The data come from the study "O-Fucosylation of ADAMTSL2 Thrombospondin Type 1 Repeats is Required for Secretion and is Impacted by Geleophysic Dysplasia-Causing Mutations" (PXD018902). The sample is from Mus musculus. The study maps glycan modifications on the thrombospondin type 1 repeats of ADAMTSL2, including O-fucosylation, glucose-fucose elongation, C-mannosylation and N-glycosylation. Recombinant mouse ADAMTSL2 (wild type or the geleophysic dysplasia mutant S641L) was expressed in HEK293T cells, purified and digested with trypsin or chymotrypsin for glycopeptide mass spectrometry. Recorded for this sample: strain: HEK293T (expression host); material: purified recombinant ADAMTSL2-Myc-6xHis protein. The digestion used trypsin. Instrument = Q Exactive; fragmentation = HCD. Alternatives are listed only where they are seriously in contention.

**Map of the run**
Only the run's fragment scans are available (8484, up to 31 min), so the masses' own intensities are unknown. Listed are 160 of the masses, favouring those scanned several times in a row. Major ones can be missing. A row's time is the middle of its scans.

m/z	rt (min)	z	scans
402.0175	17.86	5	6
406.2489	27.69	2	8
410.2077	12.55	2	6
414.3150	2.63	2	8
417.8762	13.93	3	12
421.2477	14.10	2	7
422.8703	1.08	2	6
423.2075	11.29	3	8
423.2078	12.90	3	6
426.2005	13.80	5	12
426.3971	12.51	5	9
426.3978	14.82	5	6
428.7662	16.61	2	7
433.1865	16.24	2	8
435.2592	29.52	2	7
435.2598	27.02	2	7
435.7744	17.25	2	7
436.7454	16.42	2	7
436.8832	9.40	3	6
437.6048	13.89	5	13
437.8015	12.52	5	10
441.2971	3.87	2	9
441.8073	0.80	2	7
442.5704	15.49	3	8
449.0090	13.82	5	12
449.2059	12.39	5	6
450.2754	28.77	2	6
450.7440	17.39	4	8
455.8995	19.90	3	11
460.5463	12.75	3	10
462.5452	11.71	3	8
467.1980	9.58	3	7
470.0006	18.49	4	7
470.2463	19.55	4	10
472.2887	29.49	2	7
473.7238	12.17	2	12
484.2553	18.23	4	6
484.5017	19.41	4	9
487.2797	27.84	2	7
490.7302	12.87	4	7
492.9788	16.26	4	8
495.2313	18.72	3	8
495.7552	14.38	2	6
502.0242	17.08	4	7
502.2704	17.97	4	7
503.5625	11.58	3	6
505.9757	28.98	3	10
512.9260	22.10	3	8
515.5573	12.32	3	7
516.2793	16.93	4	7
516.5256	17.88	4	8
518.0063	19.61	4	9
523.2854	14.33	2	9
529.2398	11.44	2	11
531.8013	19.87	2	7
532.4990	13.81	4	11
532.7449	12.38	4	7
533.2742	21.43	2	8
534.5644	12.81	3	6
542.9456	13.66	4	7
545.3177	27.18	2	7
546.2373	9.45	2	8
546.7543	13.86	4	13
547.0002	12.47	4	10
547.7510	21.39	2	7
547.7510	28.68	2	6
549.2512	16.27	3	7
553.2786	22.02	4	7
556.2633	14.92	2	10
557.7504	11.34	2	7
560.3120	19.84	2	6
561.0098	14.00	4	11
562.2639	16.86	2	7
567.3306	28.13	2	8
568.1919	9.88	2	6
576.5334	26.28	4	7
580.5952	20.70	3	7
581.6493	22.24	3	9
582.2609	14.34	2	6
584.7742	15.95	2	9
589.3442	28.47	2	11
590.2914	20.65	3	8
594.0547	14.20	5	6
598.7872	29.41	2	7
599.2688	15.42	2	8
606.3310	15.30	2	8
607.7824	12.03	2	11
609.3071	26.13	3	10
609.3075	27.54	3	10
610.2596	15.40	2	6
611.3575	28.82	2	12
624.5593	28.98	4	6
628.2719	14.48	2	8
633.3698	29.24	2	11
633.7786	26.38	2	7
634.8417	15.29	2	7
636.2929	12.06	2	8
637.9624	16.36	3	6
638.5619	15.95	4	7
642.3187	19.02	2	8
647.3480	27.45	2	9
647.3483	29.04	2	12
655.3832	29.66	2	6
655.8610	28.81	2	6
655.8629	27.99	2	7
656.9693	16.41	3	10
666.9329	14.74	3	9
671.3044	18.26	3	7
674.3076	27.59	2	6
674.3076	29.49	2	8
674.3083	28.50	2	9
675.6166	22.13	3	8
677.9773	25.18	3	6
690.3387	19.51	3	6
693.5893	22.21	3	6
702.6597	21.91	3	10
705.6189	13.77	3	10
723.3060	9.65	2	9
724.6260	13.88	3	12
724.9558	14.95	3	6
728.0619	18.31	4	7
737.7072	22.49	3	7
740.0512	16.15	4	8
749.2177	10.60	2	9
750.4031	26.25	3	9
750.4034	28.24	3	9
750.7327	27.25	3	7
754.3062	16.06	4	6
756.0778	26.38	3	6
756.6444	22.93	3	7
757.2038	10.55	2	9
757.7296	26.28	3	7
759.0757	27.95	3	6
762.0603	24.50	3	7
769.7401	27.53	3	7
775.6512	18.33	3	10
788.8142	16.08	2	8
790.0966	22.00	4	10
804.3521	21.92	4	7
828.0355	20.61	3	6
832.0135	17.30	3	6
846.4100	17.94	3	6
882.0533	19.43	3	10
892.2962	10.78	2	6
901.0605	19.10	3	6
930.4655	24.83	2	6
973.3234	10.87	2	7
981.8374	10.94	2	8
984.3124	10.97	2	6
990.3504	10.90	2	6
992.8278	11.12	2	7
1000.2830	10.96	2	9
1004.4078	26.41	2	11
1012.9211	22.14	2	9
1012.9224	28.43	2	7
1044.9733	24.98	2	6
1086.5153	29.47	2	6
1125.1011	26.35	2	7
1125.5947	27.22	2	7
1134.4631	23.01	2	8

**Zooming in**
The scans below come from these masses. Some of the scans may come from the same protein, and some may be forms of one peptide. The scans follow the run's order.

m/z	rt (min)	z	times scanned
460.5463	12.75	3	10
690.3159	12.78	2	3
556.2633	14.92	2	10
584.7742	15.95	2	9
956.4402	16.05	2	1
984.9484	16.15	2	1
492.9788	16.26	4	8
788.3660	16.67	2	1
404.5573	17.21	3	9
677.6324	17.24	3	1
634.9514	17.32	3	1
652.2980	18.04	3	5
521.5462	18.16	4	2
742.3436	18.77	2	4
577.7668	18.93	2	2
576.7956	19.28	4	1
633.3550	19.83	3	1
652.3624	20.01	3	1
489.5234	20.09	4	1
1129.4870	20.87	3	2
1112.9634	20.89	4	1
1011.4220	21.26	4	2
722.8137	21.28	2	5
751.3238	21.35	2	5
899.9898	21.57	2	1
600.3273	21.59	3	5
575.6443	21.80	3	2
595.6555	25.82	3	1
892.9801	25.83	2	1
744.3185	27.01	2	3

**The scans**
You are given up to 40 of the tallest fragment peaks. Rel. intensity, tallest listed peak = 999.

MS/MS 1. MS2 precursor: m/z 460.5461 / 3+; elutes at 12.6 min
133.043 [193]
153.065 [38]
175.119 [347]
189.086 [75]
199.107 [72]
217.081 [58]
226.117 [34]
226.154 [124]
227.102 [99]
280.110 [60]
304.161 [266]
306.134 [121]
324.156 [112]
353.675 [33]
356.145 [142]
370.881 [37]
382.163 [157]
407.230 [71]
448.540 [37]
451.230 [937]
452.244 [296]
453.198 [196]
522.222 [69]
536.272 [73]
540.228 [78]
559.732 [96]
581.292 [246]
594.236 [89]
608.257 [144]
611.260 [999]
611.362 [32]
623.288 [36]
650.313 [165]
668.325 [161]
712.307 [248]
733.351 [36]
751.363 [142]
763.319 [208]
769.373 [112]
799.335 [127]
Peak identities:
ion	m/z
imm C(cam)	133.043
y1+	175.119
internal-ST	189.086
internal-PE-CO	199.107
internal-ES	217.081
y3++	226.117
b2+	226.154
internal-PE	227.102
y2+	304.161
y4++	306.134
internal-PPE	324.156
internal-PEE	356.145
y3+	451.230
internal-PPEE	453.198
internal-PPEES	540.228
b5+	581.292
y4-NH3+	594.236
y4+	611.260
b6-H2O+	650.313
b6+	668.325
y5+	712.307
b7-H2O+	751.363
b7+	769.373
y6+	799.335
Peptide call: KPPEESTC(+57.02)FER - very strong, 99%
Protein: ADAMTS-like protein 2 (Adamtsl2, Q7TSK7)

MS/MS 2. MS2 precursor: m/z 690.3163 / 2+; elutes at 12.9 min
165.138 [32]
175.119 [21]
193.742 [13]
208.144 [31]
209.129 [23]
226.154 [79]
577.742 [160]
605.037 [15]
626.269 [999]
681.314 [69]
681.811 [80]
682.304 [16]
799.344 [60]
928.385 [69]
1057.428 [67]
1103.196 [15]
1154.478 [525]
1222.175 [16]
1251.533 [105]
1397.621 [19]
Same neutral mass as scan 1, at another charge and at about the same time. Shared peaks include that scan's b2+, y1+ and y6+.
Peak identities:
ion	m/z
y1+	175.119
b2-H2O+	208.144
b2-NH3+	209.129
b2+	226.154
y9++	577.742
y10++	626.269
prec-H2O++	681.314
prec-NH3++	681.811
y6+	799.344
y7+	928.385
y8+	1057.428
y9+	1154.478
y10+	1251.533
Peptide call: KPPEESTC(+57.02)FER - very strong, 99%
Protein: ADAMTS-like protein 2 (Adamtsl2, Q7TSK7)

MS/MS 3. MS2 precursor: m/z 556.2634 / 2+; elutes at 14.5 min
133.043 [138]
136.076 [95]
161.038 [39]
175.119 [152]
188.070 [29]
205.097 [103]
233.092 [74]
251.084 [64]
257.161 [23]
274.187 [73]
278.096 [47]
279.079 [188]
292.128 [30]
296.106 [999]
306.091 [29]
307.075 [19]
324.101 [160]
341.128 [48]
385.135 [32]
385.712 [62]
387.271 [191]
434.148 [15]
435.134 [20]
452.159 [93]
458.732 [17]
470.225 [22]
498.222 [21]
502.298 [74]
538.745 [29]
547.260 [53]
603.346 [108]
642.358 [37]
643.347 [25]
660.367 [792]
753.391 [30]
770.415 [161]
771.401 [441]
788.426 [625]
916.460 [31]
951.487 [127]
Peak identities:
ion	m/z
a1+	133.043
imm Y	136.076
y1+	175.119
y2-NH3+	257.161
y2+	274.187
internal-YQ	292.128
a2+	296.106
b2-H2O+	306.091
b2+	324.101
y7-H2O++	385.712
y3+	387.271
b3-H2O+	434.148
b3-NH3+	435.134
b3+	452.159
y4+	502.298
prec-H2O++	547.260
y5+	603.346
y6-H2O+	642.358
y6+	660.367
y7-H2O+	770.415
y7-NH3+	771.401
y7+	788.426
y8+	951.487
Peptide call: C(+57.02)YQGTDIVR - very strong, 99%
Protein: ADAMTS-like protein 2 (Adamtsl2, Q7TSK7)

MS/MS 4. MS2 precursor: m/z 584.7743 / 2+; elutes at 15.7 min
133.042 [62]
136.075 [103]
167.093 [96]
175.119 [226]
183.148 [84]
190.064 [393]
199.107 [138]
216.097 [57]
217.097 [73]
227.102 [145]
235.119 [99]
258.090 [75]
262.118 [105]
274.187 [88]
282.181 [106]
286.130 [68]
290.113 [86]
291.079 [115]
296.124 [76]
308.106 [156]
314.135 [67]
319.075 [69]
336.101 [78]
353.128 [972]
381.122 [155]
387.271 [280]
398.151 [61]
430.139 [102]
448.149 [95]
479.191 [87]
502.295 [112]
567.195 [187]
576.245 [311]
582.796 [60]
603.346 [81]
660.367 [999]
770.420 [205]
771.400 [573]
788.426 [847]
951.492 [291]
Relative to scan 3, this peptide measures about 57.02 Da heavier. Recurring here: that scan's y1+, y2+, y3+, y4+, y5+, y6+, y7+ and y8+. Shifted by that mass: that scan's b2+ to 381.122.
Peak identities:
ion	m/z
imm C(cam)	133.042
imm Y	136.075
y1+	175.119
a1+	190.064
y2+	274.187
a2+	353.128
b2+	381.122
y3+	387.271
y4+	502.295
y5+	603.346
y6+	660.367
y7-H2O+	770.420
y7-NH3+	771.400
y7+	788.426
y8+	951.492
Peptide call: (+57.02)-C(+57.02)YQGTDIVR - strong, 90%
Protein: ADAMTS-like protein 2 (Adamtsl2, Q7TSK7)

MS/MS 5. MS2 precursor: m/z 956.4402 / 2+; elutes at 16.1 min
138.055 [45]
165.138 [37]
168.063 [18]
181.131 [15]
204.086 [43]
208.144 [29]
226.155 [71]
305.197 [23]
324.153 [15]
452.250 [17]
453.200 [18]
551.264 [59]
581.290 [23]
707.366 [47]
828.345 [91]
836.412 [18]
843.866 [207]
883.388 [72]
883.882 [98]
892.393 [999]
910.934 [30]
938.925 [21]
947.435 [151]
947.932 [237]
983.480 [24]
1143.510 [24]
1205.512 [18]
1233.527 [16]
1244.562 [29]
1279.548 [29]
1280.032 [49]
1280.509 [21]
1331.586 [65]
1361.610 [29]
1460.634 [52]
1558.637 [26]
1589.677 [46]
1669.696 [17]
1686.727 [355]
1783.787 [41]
Relative to scan 2, the neutral mass is about 532.25 Da heavier. Recurring here: scan 2's b2+. Moved by the same mass: that scan's y1+ to 707.366 (y5+ here), y6+ to 1331.586 (y10+ here), y7+ to 1460.634 (y11+ here), y8+ to 1589.677 (y12+ here), y9+ to 1686.727 (y13+ here).
Peak identities:
ion	m/z
b2-H2O+	208.144
b2+	226.155
b3-H2O+	305.197
internal-PPE	324.153
b4+	452.250
internal-PPEE	453.200
y4+	551.264
b5+	581.290
y5+	707.366
y6+	836.412
y13++	843.866
b14++	883.388
y14-NH3++	883.882
y14++	892.393
prec-H2O++	947.435
prec-NH3++	947.932
y7+	983.480
y8+	1143.510
b10+	1205.512
y9+	1244.562
y10+	1331.586
b11+	1361.610
y11+	1460.634
y12+	1589.677
y13-NH3+	1669.696
y13+	1686.727
y14+	1783.787
Peptide call: KPPEESTC(+57.02)FERPC(+57.02)FK - very strong, 99%
Protein: ADAMTS-like protein 2 (Adamtsl2, Q7TSK7)

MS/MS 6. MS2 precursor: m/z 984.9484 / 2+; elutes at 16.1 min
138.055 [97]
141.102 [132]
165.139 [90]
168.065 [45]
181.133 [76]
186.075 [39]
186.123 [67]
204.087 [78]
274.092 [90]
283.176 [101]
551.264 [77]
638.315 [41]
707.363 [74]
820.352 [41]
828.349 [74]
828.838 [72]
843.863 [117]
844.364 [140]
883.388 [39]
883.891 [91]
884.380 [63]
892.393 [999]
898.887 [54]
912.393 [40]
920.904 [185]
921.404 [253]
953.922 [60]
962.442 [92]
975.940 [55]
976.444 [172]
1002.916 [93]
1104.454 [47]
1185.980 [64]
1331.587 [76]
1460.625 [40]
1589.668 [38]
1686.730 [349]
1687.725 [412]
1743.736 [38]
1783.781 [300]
Relative to scan 5, the neutral mass is about 57.02 Da heavier. Recurring here: scan 5's y5+, y10+, y11+, y12+, y13+, y13++, y14+ and y14++. Shifted by that mass: scan 5's b2+ to 283.176, b5+ to 638.315.
Peak identities:
ion	m/z
b2+	283.176
y4+	551.264
b5+	638.315
y5+	707.363
y13++	843.863
y13++ isotope	844.364
y14-H2O++	883.388
y14++	892.393
prec-H2O++	975.940
prec-NH3++	976.444
y10+	1331.587
y11+	1460.625
y12+	1589.668
y13+	1686.730
y13+ isotope	1687.725
y14+	1783.781
Peptide call: K(+57.02)PPEESTC(+57.02)FERPC(+57.02)FK - weak, 60%; or (+57.02)-KPPEESTC(+57.02)FERPC(+57.02)FK - very weak, 30%
These differ only in where the modification sits.
Protein: ADAMTS-like protein 2 (Adamtsl2, Q7TSK7)

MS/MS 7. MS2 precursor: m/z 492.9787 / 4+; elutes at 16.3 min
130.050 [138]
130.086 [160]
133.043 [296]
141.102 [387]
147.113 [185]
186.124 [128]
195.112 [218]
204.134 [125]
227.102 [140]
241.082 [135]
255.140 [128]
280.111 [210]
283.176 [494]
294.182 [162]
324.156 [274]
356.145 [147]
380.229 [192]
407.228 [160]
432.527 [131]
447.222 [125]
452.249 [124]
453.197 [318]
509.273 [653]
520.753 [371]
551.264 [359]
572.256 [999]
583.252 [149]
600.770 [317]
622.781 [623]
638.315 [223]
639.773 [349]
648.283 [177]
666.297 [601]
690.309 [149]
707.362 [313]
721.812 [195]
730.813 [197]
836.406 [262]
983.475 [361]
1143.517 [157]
Relative to scan 5, the neutral mass is about 57.02 Da heavier. Recurring here: that scan's y4+, y5+, y6+, y7+ and y8+. Shifted by that mass: that scan's b2+ to 283.176, b4+ to 509.273, b5+ to 638.315.
Peak identities:
ion	m/z
y1-NH3+	130.086
imm C(cam)	133.043
y1+	147.113
b1+	186.124
internal-PP	195.112
internal-PE	227.102
b4++	255.140
b2+	283.176
y2+	294.182
internal-PPE	324.156
internal-PEE	356.145
b3+	380.229
internal-PPEE	453.197
b4+	509.273
y4+	551.264
y8++	572.256
y9++	622.781
b5+	638.315
y10++	666.297
y5+	707.362
y11-H2O++	721.812
y11++	730.813
y6+	836.406
y7+	983.475
y8+	1143.517
Peptide call: (+57.02)-KPPEESTC(+57.02)FERPC(+57.02)FK - weak, 60%; or K(+57.02)PPEESTC(+57.02)FERPC(+57.02)FK - very weak, 30%
These differ only in where the modification sits.
Protein: ADAMTS-like protein 2 (Adamtsl2, Q7TSK7)

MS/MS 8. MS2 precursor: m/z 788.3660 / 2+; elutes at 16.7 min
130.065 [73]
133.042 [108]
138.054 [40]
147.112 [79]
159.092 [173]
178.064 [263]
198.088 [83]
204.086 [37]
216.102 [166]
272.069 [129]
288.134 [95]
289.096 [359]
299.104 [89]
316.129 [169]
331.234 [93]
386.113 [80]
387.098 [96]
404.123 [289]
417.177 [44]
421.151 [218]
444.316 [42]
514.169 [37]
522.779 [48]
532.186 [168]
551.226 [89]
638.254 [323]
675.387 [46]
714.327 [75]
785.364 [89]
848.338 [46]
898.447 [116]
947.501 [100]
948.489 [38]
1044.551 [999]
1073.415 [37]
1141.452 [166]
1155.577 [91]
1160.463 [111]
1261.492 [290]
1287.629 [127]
Peak identities:
ion	m/z
a1+	133.042
y1+	147.112
b2-NH3+	272.069
b2+	289.096
y3+	331.234
b3-H2O+	386.113
b3-NH3+	387.098
b3+	404.123
y4+	444.316
b4-H2O+	514.169
y10++	522.779
b4+	532.186
y6+	675.387
y9+	947.501
y10+	1044.551
y11-NH3+	1155.577
y12+	1287.629
Peptide call: C(+57.02)QDQPGTNC(+57.02)ALAIK - very strong, 99%
Protein: ADAMTS-like protein 2 (Adamtsl2, Q7TSK7)

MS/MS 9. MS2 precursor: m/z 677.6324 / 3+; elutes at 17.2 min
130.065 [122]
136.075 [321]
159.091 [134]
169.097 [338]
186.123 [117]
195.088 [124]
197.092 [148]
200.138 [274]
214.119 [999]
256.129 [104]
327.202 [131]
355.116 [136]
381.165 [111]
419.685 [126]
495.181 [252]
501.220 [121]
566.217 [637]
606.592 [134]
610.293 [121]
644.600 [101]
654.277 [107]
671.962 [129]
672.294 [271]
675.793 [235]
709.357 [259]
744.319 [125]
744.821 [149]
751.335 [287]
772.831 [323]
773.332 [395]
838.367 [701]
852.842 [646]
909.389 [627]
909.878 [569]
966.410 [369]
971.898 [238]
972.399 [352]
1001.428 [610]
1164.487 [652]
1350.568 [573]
Peak identities:
ion	m/z
imm Y	136.075
imm W	159.091
a2+	186.123
internal-GH	195.088
b2-NH3+	197.092
b2+	214.119
b3+	327.202
internal-C(+57.02)GH	355.116
internal-GHW	381.165
y6++	419.685
y3+	495.181
y7++	501.220
y4+	566.217
y13+++	606.592
prec-NH3+++	671.962
prec-NH3+++ isotope	672.294
y9++	675.793
y10++	744.319
y10++ isotope	744.821
y5+	751.335
y11++	772.831
y11++ isotope	773.332
y6+	838.367
y12++	852.842
y13++	909.389
y14++	966.410
y7+	1001.428
y8+	1164.487
y9+	1350.568
Peptide call: VNLC(+57.02)GHWYYSK(+57.02)AC(+57.02)C(+57.02)R - strong, 90%
Protein: ADAMTS-like protein 2 (Adamtsl2, Q7TSK7)

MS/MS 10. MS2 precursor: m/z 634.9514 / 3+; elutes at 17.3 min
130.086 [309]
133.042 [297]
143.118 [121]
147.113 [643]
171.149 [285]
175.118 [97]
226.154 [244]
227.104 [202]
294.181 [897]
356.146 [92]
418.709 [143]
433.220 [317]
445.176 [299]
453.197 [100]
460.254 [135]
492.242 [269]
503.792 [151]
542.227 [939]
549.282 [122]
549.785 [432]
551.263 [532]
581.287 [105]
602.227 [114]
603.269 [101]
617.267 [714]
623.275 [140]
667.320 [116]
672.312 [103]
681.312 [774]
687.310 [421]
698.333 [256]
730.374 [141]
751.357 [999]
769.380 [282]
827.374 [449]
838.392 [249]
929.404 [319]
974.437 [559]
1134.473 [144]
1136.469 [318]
Compared with scan 5, the neutral mass is about 9.03 Da lighter. Recurring here: scan 5's b2+ and b5+. Moved by the same mass: scan 5's y4+ to 542.227, y5+ to 698.333, y6+ to 827.374, y7+ to 974.437, y8+ to 1134.473.
Peak identities:
ion	m/z
y1-NH3+	130.086
imm C(cam)	133.042
y1+	147.113
b2+	226.154
internal-PE	227.104
y2+	294.181
internal-PEE	356.146
internal-FER	433.220
y3+	445.176
internal-PPEE	453.197
y4+	542.227
b5+	581.287
b10++	603.269
b11-H2O++	672.312
b11++	681.312
y5+	698.333
b7-H2O+	751.357
b7+	769.380
y6+	827.374
b8+	929.404
y7+	974.437
y8+	1134.473
Peptide call: KPPEESTC(+57.02)FERPC(+47.98)FK - strong, 90%
Protein: ADAMTS-like protein 2 (Adamtsl2, Q7TSK7)

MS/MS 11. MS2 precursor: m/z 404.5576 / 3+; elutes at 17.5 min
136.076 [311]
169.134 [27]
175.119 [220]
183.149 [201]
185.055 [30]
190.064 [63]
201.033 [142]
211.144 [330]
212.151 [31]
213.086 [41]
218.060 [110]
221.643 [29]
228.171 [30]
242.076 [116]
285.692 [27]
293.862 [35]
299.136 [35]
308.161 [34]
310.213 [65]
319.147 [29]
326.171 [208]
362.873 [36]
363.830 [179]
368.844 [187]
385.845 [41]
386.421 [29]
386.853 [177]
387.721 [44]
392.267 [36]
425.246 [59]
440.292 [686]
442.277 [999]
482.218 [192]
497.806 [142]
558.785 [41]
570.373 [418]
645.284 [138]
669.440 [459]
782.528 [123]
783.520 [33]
Peak identities:
ion	m/z
internal-PL-CO	183.149
a2+	190.064
internal-PL	211.144
internal-DP	213.086
b2+	218.060
y4++	221.643
internal-VK	228.171
y5++	285.692
y8+++	293.862
internal-PLV	310.213
internal-DPL	326.171
y4-NH3+	425.246
y8++	440.292
y4+	442.277
y9++	497.806
y5+	570.373
y6+	669.440
y7+	782.528
Peptide call: GC(+57.02)DPLVKPVGR(+14.02) - weak, 45%
Protein: ADAMTS-like protein 2 (Adamtsl2, Q7TSK7), if the peptide is right

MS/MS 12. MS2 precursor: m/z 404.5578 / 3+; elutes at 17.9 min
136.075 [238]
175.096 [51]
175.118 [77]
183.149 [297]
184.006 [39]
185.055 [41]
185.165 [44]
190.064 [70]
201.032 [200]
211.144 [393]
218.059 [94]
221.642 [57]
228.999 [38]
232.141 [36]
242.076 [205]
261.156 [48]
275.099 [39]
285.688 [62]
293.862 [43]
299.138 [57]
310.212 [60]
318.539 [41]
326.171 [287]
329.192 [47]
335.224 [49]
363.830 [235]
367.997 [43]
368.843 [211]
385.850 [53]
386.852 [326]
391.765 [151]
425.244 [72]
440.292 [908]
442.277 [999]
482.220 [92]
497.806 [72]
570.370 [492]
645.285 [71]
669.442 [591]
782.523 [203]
Peak identities: no ion series assigned
Peptide call: no peptide assigned

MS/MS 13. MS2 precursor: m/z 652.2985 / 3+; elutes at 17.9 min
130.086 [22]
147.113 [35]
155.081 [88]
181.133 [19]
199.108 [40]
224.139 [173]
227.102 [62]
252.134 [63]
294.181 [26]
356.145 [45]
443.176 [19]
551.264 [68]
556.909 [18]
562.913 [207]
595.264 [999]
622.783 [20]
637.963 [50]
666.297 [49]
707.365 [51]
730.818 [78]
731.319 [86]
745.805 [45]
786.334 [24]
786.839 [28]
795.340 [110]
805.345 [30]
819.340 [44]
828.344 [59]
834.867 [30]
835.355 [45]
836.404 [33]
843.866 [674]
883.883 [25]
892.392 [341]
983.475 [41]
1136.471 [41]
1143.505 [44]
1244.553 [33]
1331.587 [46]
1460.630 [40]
Compared with scan 5, the neutral mass is about 43.01 Da heavier. Shared peaks include that scan's y6+, y7+, y8+, y9+, y10+, y11+, y13++ and y14++.
Peak identities:
ion	m/z
y1-NH3+	130.086
y1+	147.113
internal-PE-CO	199.108
internal-PE	227.102
b2-NH3+	252.134
y2+	294.181
internal-PEE	356.145
internal-PEES	443.176
y4+	551.264
y13+++	562.913
y14+++	595.264
y9++	622.783
y10++	666.297
y5+	707.365
y11++	730.818
y11++ isotope	731.319
y12-H2O++	786.334
y12-H2O++ isotope	786.839
y12++	795.340
y13-H2O++	834.867
y13-NH3++	835.355
y6+	836.404
y13++	843.866
y14-NH3++	883.883
y14++	892.392
y7+	983.475
y8+	1143.505
y9+	1244.553
y10+	1331.587
y11+	1460.630
Peptide call: (+43.01)-KPPEESTC(+57.02)FERPC(+57.02)FK - strong, 85%
Protein: ADAMTS-like protein 2 (Adamtsl2, Q7TSK7)

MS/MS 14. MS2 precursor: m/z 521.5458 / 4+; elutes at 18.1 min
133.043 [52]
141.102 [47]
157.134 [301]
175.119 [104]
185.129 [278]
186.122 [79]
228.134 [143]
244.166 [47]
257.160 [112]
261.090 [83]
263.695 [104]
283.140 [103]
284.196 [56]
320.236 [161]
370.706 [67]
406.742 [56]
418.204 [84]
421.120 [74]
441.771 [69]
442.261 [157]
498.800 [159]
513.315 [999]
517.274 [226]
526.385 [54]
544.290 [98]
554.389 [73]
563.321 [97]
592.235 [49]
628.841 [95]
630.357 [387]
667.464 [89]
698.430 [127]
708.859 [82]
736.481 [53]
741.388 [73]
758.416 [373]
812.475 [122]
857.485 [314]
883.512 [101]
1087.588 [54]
Peak identities:
ion	m/z
imm C(cam)	133.043
internal-LA-CO	157.134
y1+	175.119
internal-LA	185.129
internal-GK	186.122
y4++	257.160
internal-ME	261.090
y7++	406.742
internal-C(+57.02)ME	421.120
y8++	442.261
y9++	498.800
y4+	513.315
b8++	544.290
y10++	563.321
y11++	628.841
b5+	667.464
y6+	698.430
y12++	708.859
y7+	812.475
y8+	883.512
b8+	1087.588
Peptide call: K(+57.02)RLVLC(+57.02)MELANGKPQIR - moderate, 75%; or (+57.02)-KRLVLC(+57.02)MELANGKPQIR - very weak, 15%
These differ only in where the modification sits.
Protein: ADAMTS-like protein 2 (Adamtsl2, Q7TSK7)

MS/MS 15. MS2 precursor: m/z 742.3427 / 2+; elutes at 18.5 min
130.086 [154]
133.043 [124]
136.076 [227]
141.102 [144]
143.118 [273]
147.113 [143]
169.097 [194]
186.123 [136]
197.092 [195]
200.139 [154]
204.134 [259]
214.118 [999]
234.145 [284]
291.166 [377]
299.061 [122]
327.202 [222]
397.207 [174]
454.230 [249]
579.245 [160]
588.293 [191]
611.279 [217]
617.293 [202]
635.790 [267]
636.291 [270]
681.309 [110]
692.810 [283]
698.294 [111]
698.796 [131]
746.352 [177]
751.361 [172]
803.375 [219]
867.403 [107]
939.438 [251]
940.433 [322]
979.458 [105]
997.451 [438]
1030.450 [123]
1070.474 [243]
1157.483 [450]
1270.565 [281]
Peak identities: no ion series assigned
Peptide call: none found

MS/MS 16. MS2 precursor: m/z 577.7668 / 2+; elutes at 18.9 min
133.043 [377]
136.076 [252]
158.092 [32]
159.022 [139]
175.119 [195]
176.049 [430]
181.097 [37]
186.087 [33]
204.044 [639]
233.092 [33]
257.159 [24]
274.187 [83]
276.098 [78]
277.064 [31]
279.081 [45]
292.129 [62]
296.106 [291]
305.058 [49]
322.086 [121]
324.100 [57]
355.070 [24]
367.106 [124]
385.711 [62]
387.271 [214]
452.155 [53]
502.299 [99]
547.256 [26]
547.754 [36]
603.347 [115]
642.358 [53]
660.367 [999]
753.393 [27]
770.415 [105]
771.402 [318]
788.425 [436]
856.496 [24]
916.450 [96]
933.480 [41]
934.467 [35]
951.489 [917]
Against scan 4, this peptide measures about 14.02 Da lighter. The peaks in common include that scan's y1+, y2+, y3+, y4+, y5+, y6+, y7+ and y8+. Moved by the same mass: scan 4's b2+ to 367.106.
Peak identities:
ion	m/z
imm C(cam)	133.043
imm Y	136.076
y1-NH3+	158.092
y1+	175.119
a1+	176.049
internal-QG	186.087
b1+	204.044
y2-NH3+	257.159
y2+	274.187
internal-YQ	292.129
b2+	367.106
y7-H2O++	385.711
y3+	387.271
y4+	502.299
y5+	603.347
y6-H2O+	642.358
y6+	660.367
y7-H2O+	770.415
y7-NH3+	771.402
y7+	788.425
y8-H2O+	933.480
y8-NH3+	934.467
y8+	951.489
Peptide call: (+43.01)-C(+57.02)YQGTDIVR - strong, 90%
Protein: ADAMTS-like protein 2 (Adamtsl2, Q7TSK7)

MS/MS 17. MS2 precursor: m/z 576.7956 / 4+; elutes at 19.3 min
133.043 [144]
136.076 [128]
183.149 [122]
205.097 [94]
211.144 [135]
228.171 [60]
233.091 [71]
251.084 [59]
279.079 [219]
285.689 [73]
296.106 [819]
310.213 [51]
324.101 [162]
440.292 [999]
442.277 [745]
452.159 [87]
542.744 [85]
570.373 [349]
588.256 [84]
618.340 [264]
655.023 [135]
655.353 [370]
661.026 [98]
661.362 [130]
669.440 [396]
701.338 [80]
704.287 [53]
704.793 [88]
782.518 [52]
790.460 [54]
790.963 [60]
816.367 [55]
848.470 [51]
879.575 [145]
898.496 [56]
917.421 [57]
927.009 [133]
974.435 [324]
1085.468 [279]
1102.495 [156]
Peak identities:
ion	m/z
a1+	133.043
imm Y	136.076
internal-PL-CO	183.149
internal-PL	211.144
internal-VK	228.171
y5++	285.689
a2+	296.106
internal-PLV	310.213
b2+	324.101
y8++	440.292
y4+	442.277
b3+	452.159
y5+	570.373
y17+++	618.340
y18+++	661.026
y18+++ isotope	661.362
y6+	669.440
b12-H2O++	704.287
b12-H2O++ isotope	704.793
y7+	782.518
y14++	790.460
y14++ isotope	790.963
y8+	879.575
y16++	898.496
y17++	927.009
Peptide call: C(+57.02)YQGTDIVRGC(+57.02)DPLVKPVGR(+14.02) - very weak, 35%
Protein: ADAMTS-like protein 2 (Adamtsl2, Q7TSK7), if the peptide is right

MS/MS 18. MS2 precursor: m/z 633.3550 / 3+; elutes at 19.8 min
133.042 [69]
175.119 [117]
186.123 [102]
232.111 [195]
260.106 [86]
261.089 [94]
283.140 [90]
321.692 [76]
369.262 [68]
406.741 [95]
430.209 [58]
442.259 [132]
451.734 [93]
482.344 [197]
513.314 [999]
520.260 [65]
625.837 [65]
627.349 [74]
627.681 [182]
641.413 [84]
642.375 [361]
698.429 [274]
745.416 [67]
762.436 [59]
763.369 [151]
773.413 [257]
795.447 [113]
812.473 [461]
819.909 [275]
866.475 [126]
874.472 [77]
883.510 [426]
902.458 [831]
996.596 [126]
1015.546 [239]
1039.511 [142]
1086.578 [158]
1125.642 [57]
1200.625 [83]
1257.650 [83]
Peak identities:
ion	m/z
imm C(cam)	133.042
y1+	175.119
internal-GK	186.123
internal-ME	261.089
b5++	321.692
b3+	369.262
y7++	406.741
y8++	442.259
b7++	451.734
b4+	482.344
y4+	513.314
prec-H2O+++	627.349
prec-NH3+++	627.681
y5+	641.413
b5+	642.375
y6+	698.429
b6+	773.413
y7-NH3+	795.447
y7+	812.473
y8-NH3+	866.475
y8+	883.510
b7+	902.458
y9+	996.596
b8+	1015.546
b9+	1086.578
y10+	1125.642
b10+	1200.625
b11+	1257.650
Peptide call: RLVLC(+57.02)MELANGKPQIR - very strong, 99%
Protein: ADAMTS-like protein 2 (Adamtsl2, Q7TSK7)

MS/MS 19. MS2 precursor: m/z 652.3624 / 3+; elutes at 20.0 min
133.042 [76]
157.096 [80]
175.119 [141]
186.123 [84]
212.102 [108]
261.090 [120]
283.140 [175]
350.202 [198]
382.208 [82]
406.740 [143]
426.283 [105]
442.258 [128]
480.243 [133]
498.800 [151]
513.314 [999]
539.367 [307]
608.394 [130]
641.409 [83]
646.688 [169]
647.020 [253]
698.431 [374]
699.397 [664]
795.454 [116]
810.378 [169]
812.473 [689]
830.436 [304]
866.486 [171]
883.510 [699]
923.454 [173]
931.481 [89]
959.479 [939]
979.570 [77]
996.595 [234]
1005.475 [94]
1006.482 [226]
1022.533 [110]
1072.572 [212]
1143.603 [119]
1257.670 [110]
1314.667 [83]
Against scan 18, this peptide measures about 57.02 Da heavier. Recurring here: scan 18's y4+, y5+, y6+, y7+, y7++, y8+, y8++ and y9+. Moved by the same mass, divided by the ion's charge: that scan's b3+ to 426.283, b4+ to 539.367, b5+ to 699.397, b5++ to 350.202, b6+ to 830.436.
Peak identities:
ion	m/z
imm C(cam)	133.042
y1+	175.119
internal-GK	186.123
internal-ME	261.090
b5++	350.202
y7++	406.740
b3+	426.283
y8++	442.258
b7++	480.243
y9++	498.800
y4+	513.314
b4+	539.367
y5+	641.409
prec-NH3+++	646.688
prec-NH3+++ isotope	647.020
y6+	698.431
b5+	699.397
y7-NH3+	795.454
y7+	812.473
b6+	830.436
y8-NH3+	866.486
y8+	883.510
a7+	931.481
b7+	959.479
y9-NH3+	979.570
y9+	996.595
b8+	1072.572
b9+	1143.603
b11+	1314.667
Peptide call: (+57.02)-RLVLC(+57.02)MELANGKPQIR - moderate, 65%
Protein: ADAMTS-like protein 2 (Adamtsl2, Q7TSK7), if the peptide is right

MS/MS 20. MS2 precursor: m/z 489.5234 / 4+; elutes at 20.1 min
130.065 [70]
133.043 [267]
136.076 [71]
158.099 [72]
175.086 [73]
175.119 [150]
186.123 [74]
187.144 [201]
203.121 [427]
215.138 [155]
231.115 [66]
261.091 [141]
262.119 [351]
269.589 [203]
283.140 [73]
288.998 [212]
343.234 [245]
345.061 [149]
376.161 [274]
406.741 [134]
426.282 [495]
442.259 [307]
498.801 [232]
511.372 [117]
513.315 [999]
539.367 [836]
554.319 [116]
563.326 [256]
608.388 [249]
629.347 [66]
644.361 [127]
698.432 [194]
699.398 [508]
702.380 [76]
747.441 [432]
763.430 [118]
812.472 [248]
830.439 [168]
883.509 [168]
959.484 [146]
Relative to scan 18, the neutral mass is about 57.02 Da heavier. Recurring here: scan 18's y1+, y4+, y6+, y7+, y7++, y8+ and y8++. Shifted by that mass: scan 18's b3+ to 426.282, b4+ to 539.367, b5+ to 699.398, b6+ to 830.439, b7+ to 959.484.
Peak identities:
ion	m/z
imm C(cam)	133.043
y1+	175.119
internal-GK	186.123
internal-ME	261.091
y7++	406.741
b3+	426.282
y8++	442.259
y9++	498.801
a4+	511.372
y4+	513.315
b4+	539.367
y10-H2O++	554.319
y10++	563.326
y6+	698.432
b5+	699.398
y7+	812.472
b6+	830.439
y8+	883.509
b7+	959.484
Peptide call: (+57.02)-RLVLC(+57.02)MELANGKPQIR - moderate, 65%
Protein: ADAMTS-like protein 2 (Adamtsl2, Q7TSK7), if the peptide is right

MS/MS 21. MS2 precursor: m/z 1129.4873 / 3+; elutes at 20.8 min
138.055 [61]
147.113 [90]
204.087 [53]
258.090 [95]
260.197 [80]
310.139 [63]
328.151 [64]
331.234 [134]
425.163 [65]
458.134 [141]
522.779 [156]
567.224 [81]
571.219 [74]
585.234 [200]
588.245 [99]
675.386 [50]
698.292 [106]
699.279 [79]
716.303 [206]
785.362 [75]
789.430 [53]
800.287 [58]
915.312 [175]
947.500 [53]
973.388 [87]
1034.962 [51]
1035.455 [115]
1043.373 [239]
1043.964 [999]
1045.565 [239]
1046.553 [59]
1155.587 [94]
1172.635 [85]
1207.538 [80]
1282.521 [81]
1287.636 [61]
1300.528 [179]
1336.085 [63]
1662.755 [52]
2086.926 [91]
Compared with scan 8, the neutral mass is about 1810.72 Da heavier. Recurring here: that scan's y1+, y3+, y6+, y9+, y10++ and y12+.
Peak identities:
ion	m/z
y1+	147.113
internal-PC(+57.02)	258.090
y2+	260.197
internal-PPD	310.139
internal-PTE	328.151
y3+	331.234
internal-PPDD	425.163
b4-NH3+	458.134
y10++	522.779
b5-NH3+	571.219
internal-PC(+57.02)PTE	585.234
b5+	588.245
y6+	675.386
b6-H2O+	698.292
b6-NH3+	699.279
b6+	716.303
y7+	789.430
y9+	947.500
b8+	973.388
y19-H2O++	1034.962
y19-NH3++	1035.455
y19++	1043.964
y11-NH3+	1155.587
y22++	1207.538
b11-H2O+	1282.521
y12+	1287.636
b11+	1300.528
y24++	1336.085
y15+	1662.755
y19+	2086.926
Peptide call: QAC(+57.02)DLQPC(+57.02)PTEPPDDSC(+57.02)QDQPGTNC(+57.02)ALAIK - strong, 90%
Protein: ADAMTS-like protein 2 (Adamtsl2, Q7TSK7)

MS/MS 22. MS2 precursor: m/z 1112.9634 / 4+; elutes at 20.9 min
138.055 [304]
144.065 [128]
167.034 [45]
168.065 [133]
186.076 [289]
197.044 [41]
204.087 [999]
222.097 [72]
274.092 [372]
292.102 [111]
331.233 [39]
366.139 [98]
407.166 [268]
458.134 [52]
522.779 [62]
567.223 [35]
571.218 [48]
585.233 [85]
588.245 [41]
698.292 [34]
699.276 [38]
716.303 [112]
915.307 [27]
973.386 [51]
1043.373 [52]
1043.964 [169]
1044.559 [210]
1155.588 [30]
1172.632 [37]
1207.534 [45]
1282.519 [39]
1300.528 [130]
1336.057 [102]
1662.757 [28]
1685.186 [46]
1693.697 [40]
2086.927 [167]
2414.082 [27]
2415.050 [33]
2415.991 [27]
Peak identities: no ion series assigned
Peptide call: no reliable match

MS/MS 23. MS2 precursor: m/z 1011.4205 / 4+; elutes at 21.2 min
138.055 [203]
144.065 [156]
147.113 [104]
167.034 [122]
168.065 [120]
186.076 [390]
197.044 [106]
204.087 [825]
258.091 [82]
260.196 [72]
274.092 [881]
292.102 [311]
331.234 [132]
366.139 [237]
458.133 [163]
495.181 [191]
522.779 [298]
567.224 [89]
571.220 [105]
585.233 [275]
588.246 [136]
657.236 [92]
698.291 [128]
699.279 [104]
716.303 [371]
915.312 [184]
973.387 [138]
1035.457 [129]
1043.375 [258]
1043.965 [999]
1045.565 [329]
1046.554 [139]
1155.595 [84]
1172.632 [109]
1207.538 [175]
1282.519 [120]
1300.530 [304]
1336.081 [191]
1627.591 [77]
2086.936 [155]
Peak identities: no ion series assigned
Peptide call: no reliable match

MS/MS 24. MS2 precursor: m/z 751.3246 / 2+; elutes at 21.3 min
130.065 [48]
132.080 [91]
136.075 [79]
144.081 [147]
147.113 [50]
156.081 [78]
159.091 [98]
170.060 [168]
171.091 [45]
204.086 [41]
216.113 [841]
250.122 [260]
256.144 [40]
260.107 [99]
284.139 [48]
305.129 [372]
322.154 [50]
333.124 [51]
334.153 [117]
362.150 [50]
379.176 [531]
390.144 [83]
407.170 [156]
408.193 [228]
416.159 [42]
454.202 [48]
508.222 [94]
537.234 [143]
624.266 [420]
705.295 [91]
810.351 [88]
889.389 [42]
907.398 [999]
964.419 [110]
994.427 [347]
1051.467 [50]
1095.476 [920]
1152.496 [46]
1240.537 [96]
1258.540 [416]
Peak identities: no ion series assigned
Peptide call: no reliable match

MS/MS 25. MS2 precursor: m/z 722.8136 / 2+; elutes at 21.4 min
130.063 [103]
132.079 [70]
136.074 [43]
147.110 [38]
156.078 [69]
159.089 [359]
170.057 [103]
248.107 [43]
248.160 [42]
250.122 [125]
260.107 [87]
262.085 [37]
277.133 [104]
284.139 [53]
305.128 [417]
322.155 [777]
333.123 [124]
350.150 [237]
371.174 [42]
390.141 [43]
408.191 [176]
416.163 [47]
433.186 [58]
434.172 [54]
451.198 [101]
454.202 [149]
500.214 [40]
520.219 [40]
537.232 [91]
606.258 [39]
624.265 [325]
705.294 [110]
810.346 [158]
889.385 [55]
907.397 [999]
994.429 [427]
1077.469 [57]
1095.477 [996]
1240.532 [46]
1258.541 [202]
Peak identities:
ion	m/z
imm Y	136.074
y1+	147.110
imm W	159.089
y2+	248.160
internal-C(+57.02)T	262.085
internal-PW	284.139
a2+	322.155
b2+	350.150
internal-SPW	371.174
y3+	408.191
b3-H2O+	433.186
b3+	451.198
y7++	454.202
internal-PWSE	500.214
b4-H2O+	520.219
y4+	537.232
y5-H2O+	606.258
y5+	624.265
y6+	810.346
y7-H2O+	889.385
y7+	907.397
y8+	994.429
y9-H2O+	1077.469
y9+	1095.477
y10-H2O+	1240.532
y10+	1258.541
Peptide call: WYTSPWSEC(+57.02)TK - very strong, 99%
Protein: ADAMTS-like protein 2 (Adamtsl2, Q7TSK7)

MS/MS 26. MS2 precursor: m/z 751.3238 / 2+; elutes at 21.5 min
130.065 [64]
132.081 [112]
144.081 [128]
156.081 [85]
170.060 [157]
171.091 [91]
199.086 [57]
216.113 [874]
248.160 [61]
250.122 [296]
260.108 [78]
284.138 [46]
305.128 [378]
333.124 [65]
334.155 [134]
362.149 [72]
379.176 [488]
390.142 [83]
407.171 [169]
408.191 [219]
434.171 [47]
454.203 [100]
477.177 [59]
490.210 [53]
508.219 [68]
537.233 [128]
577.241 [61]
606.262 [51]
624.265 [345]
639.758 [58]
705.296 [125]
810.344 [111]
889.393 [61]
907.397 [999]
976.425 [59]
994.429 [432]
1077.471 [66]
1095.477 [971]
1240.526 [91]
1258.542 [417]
Relative to scan 25, this peptide measures about 57.02 Da heavier. Recurring here: scan 25's y4+, y5+, y6+, y7+, y7++, y8+, y9+ and y10+. Moved by the same mass: scan 25's b2+ to 407.171, b3+ to 508.219.
Peak identities:
ion	m/z
a1+	216.113
y2+	248.160
internal-PW	284.138
a2+	379.176
b2+	407.171
y3+	408.191
y7++	454.203
b3-H2O+	490.210
b3+	508.219
y4+	537.233
b4-H2O+	577.241
y5+	624.265
y6+	810.344
y7-H2O+	889.393
y7+	907.397
y8-H2O+	976.425
y8+	994.429
y9-H2O+	1077.471
y9+	1095.477
y10-H2O+	1240.526
y10+	1258.542
Peptide call: (+57.02)-WYTSPWSEC(+57.02)TK - moderate, 75%
Protein: ADAMTS-like protein 2 (Adamtsl2, Q7TSK7), if the peptide is right

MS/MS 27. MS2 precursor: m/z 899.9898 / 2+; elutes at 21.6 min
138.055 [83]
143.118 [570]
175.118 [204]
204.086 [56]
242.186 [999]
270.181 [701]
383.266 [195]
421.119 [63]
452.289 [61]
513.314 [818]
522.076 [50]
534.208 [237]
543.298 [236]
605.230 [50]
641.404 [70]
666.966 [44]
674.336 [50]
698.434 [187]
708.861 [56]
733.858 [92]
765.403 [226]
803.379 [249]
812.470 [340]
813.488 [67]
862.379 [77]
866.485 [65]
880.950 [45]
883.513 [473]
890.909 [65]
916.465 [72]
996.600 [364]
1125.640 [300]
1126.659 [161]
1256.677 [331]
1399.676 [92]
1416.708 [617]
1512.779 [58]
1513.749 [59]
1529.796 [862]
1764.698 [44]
Against scan 18, this peptide measures about 99.08 Da lighter. The peaks in common include scan 18's y1+, y4+, y5+, y6+, y7+, y8+, y9+ and y10+. Shifted by that mass: that scan's b3+ to 270.181 (b2+ here), b4+ to 383.266 (b3+ here), b5+ to 543.298 (b4+ here), b6+ to 674.336 (b5+ here), b7+ to 803.379 (b6+ here).
Peak identities:
ion	m/z
a1+	143.118
y1+	175.118
a2+	242.186
b2+	270.181
b3+	383.266
internal-C(+57.02)ME	421.119
y4+	513.314
internal-LC(+57.02)ME	534.208
b4+	543.298
y5+	641.404
b5+	674.336
y6+	698.434
y12++	708.861
y13++	765.403
b6+	803.379
y7+	812.470
y8-NH3+	866.485
y8+	883.513
b7+	916.465
y9+	996.600
y10+	1125.640
y11+	1256.677
y12-NH3+	1399.676
y12+	1416.708
y13-NH3+	1512.779
y13+	1529.796
Peptide call: (+57.02)-LVLC(+57.02)MELANGKPQIR - moderate, 70%
Protein: ADAMTS-like protein 2 (Adamtsl2, Q7TSK7), if the peptide is right

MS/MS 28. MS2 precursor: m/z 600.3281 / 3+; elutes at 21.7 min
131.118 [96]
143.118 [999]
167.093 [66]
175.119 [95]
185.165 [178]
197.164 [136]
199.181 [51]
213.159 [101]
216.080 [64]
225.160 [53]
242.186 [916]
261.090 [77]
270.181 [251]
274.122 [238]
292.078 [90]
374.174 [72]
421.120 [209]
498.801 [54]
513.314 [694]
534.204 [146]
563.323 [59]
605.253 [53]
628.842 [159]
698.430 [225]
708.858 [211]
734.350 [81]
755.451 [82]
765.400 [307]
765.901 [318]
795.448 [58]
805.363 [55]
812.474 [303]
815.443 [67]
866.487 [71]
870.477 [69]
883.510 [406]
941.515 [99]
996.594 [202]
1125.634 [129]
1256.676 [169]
Compared with scan 18, the neutral mass is about 99.08 Da lighter. Shared peaks include scan 18's y1+, y4+, y6+, y7+, y8+, y9+ and y10+. Moved by the same mass: scan 18's b3+ to 270.181 (b2+ here).
Peak identities:
ion	m/z
a1+	143.118
y1+	175.119
internal-VL-CO	185.165
internal-VL	213.159
a2+	242.186
internal-ME	261.090
b2+	270.181
internal-LC(+57.02)	274.122
internal-C(+57.02)M	292.078
internal-MEL	374.174
internal-C(+57.02)ME	421.120
y9++	498.801
y4+	513.314
internal-LC(+57.02)ME	534.204
y10++	563.323
y11++	628.842
y6+	698.430
y12++	708.858
y13++	765.400
y13++ isotope	765.901
y7-NH3+	795.448
y7+	812.474
y8-NH3+	866.487
y8+	883.510
y9+	996.594
y10+	1125.634
y11+	1256.676
Peptide call: (+57.02)-LVLC(+57.02)MELANGKPQIR - moderate, 65%
Protein: ADAMTS-like protein 2 (Adamtsl2, Q7TSK7), if the peptide is right

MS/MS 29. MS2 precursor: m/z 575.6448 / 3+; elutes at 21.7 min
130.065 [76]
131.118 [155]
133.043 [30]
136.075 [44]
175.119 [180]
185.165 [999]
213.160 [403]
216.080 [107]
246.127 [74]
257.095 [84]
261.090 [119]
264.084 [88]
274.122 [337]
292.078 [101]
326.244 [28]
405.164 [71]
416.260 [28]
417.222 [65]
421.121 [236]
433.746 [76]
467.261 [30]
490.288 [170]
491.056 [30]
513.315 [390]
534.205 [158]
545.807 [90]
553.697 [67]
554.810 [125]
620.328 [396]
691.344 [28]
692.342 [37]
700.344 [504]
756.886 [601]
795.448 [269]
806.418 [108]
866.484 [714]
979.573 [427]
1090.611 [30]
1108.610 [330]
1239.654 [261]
Peak identities:
ion	m/z
imm C(cam)	133.043
y1+	175.119
a2+	185.165
b2+	213.160
internal-LC(+57.02)-CO	246.127
internal-ME	261.090
internal-C(+57.02)M-CO	264.084
internal-LC(+57.02)	274.122
internal-C(+57.02)M	292.078
b3+	326.244
internal-LC(+57.02)M	405.164
y3+	416.260
internal-C(+57.02)ME	421.121
y8++	433.746
y9++	490.288
y4+	513.315
internal-LC(+57.02)ME	534.205
y10-H2O++	545.807
y10++	554.810
y11++	620.328
y12-H2O++	691.344
y12++	700.344
y13++	756.886
y7+	795.448
y14++	806.418
y8+	866.484
y9+	979.573
y10+	1108.610
y11+	1239.654
Peptide call: LVLC(+57.02)MELAN(-17.03)GKPQIR - moderate, 75%
Protein: ADAMTS-like protein 2 (Adamtsl2, Q7TSK7), if the peptide is right

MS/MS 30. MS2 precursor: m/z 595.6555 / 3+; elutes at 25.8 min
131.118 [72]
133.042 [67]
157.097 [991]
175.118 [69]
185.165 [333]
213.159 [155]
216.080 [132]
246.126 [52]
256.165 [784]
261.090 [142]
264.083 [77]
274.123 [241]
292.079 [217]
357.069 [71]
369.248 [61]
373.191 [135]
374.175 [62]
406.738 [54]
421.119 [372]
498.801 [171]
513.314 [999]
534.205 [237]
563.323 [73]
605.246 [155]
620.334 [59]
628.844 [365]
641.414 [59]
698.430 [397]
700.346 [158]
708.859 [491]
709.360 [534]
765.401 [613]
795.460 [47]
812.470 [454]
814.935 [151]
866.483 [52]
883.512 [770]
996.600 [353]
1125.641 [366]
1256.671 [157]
Compared with scan 18, the neutral mass is about 113.10 Da lighter. Recurring here: scan 18's y4+, y5+, y6+, y7+, y7++, y8+, y9+ and y10+. Moved by the same mass: that scan's b3+ to 256.165 (b2+ here), b4+ to 369.248 (b3+ here).
Peak identities:
ion	m/z
imm C(cam)	133.042
b1+	157.097
y1+	175.118
internal-VL-CO	185.165
internal-VL	213.159
internal-LC(+57.02)-CO	246.126
b2+	256.165
internal-ME	261.090
internal-C(+57.02)M-CO	264.083
internal-LC(+57.02)	274.123
internal-C(+57.02)M	292.079
b3+	369.248
internal-VLC(+57.02)	373.191
internal-MEL	374.175
y7++	406.738
internal-C(+57.02)ME	421.119
y9++	498.801
y4+	513.314
internal-LC(+57.02)ME	534.205
y10++	563.323
y11-NH3++	620.334
y11++	628.844
y5+	641.414
y6+	698.430
y12-NH3++	700.346
y12++	708.859
y12++ isotope	709.360
y13++	765.401
y7+	812.470
y14++	814.935
y8-NH3+	866.483
y8+	883.512
y9+	996.600
y10+	1125.641
y11+	1256.671
Peptide call: (+43.01)-LVLC(+57.02)MELANGKPQIR - strong, 85%
Protein: ADAMTS-like protein 2 (Adamtsl2, Q7TSK7)

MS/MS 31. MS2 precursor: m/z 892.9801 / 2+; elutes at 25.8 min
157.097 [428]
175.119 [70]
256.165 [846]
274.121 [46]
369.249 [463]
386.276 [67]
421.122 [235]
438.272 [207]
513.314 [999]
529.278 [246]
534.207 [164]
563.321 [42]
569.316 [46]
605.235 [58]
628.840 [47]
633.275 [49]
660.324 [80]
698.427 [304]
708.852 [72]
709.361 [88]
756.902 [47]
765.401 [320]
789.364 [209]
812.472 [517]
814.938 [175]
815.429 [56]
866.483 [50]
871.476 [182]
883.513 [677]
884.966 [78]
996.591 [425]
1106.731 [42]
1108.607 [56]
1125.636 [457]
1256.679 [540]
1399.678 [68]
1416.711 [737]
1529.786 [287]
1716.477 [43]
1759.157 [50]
Same neutral mass as scan 30, at another charge and at about the same time. Recurring here: scan 30's y9+, y10+, y10++, y11+, y11++, y12++, y13++ and y14++.
Peak identities:
ion	m/z
b1+	157.097
y1+	175.119
b2+	256.165
internal-LC(+57.02)	274.121
b3+	369.249
internal-C(+57.02)ME	421.122
y4+	513.314
b4+	529.278
internal-LC(+57.02)ME	534.207
y10++	563.321
y11++	628.840
b5+	660.324
y6+	698.427
y12++	708.852
y13++	765.401
b6+	789.364
y7+	812.472
y14++	814.938
y8-NH3+	866.483
y8+	883.513
y9+	996.591
y10-NH3+	1108.607
y10+	1125.636
y11+	1256.679
y12-NH3+	1399.678
y12+	1416.711
y13+	1529.786
Peptide call: (+43.01)-LVLC(+57.02)MELANGKPQIR - strong, 90%
Protein: ADAMTS-like protein 2 (Adamtsl2, Q7TSK7)

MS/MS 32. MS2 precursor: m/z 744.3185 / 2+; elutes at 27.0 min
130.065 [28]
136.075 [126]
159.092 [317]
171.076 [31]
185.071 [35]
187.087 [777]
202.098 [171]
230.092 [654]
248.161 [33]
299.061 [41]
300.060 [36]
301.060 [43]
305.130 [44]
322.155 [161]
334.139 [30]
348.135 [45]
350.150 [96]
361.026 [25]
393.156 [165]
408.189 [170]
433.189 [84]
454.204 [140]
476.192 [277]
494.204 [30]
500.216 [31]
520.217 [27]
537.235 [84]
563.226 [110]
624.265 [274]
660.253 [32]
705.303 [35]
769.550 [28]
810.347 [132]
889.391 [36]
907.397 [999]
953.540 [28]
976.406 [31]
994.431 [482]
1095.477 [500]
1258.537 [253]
Compared with scan 25, the neutral mass is about 43.01 Da heavier. Shared peaks include scan 25's y4+, y5+, y6+, y7+, y7++, y8+, y9+ and y10+. Moved by the same mass: scan 25's b2+ to 393.156, b3+ to 494.204.
Peak identities:
ion	m/z
imm Y	136.075
imm W	159.092
a1+	202.098
b1+	230.092
y2+	248.161
b2+	393.156
y3+	408.189
y7++	454.204
b3-H2O+	476.192
b3+	494.204
internal-PWSE	500.216
y4+	537.235
b4-H2O+	563.226
y5+	624.265
y6+	810.347
y7-H2O+	889.391
y7+	907.397
y8+	994.431
y9+	1095.477
y10+	1258.537
Peptide call: (+43.01)-WYTSPWSEC(+57.02)TK - strong, 90%
Protein: ADAMTS-like protein 2 (Adamtsl2, Q7TSK7)

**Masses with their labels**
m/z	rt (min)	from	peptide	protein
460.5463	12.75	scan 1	KPPEESTC(+57.02)FER	Adamtsl2
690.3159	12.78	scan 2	KPPEESTC(+57.02)FER	Adamtsl2
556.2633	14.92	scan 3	C(+57.02)YQGTDIVR	Adamtsl2
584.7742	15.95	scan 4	(+57.02)-C(+57.02)YQGTDIVR	Adamtsl2
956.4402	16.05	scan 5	KPPEESTC(+57.02)FERPC(+57.02)FK	Adamtsl2
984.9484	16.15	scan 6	K(+57.02)PPEESTC(+57.02)FERPC(+57.02)FK (site uncertain)	Adamtsl2
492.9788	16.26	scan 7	(+57.02)-KPPEESTC(+57.02)FERPC(+57.02)FK (site uncertain)	Adamtsl2
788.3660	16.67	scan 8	C(+57.02)QDQPGTNC(+57.02)ALAIK	Adamtsl2
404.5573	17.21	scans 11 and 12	GC(+57.02)DPLVKPVGR(+14.02) (only a guess)	Adamtsl2, if the peptide is right
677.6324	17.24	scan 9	VNLC(+57.02)GHWYYSK(+57.02)AC(+57.02)C(+57.02)R	Adamtsl2
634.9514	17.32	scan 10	KPPEESTC(+57.02)FERPC(+47.98)FK	Adamtsl2
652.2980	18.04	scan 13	(+43.01)-KPPEESTC(+57.02)FERPC(+57.02)FK	Adamtsl2
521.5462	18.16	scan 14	K(+57.02)RLVLC(+57.02)MELANGKPQIR (site uncertain)	Adamtsl2
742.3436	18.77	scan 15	unlabelled	-
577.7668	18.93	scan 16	(+43.01)-C(+57.02)YQGTDIVR	Adamtsl2
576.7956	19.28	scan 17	C(+57.02)YQGTDIVRGC(+57.02)DPLVKPVGR(+14.02) (only a guess)	Adamtsl2, if the peptide is right
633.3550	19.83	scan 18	RLVLC(+57.02)MELANGKPQIR	Adamtsl2
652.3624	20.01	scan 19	(+57.02)-RLVLC(+57.02)MELANGKPQIR (uncertain)	Adamtsl2, if the peptide is right
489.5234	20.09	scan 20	(+57.02)-RLVLC(+57.02)MELANGKPQIR (uncertain)	Adamtsl2, if the peptide is right
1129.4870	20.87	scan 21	QAC(+57.02)DLQPC(+57.02)PTEPPDDSC(+57.02)QDQPGTNC(+57.02)ALAIK	Adamtsl2
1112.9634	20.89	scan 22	unlabelled	-
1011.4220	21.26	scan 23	unlabelled	-
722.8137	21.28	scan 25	WYTSPWSEC(+57.02)TK	Adamtsl2
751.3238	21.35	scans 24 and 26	(+57.02)-WYTSPWSEC(+57.02)TK (uncertain)	Adamtsl2, if the peptide is right
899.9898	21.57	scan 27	(+57.02)-LVLC(+57.02)MELANGKPQIR (uncertain)	Adamtsl2, if the peptide is right
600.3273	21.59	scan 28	(+57.02)-LVLC(+57.02)MELANGKPQIR (uncertain)	Adamtsl2, if the peptide is right
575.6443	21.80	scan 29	LVLC(+57.02)MELAN(-17.03)GKPQIR (uncertain)	Adamtsl2, if the peptide is right
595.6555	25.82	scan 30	(+43.01)-LVLC(+57.02)MELANGKPQIR	Adamtsl2
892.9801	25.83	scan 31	(+43.01)-LVLC(+57.02)MELANGKPQIR	Adamtsl2
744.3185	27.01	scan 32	(+43.01)-WYTSPWSEC(+57.02)TK	Adamtsl2

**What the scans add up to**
- Scans 1, 2, 3, 4, 5, 6, 7, 8, 9, 10, 13, 14, 16, 18, 21, 25, 30, 31 and 32: 10 peptides of ADAMTS-like protein 2 (Adamtsl2, Q7TSK7). These scans cover residues 822-838, 848-873, 886-894 and 906-950 of its 957 residues. Scans 11, 17, 19, 20, 26, 27, 28 and 29 may belong here too.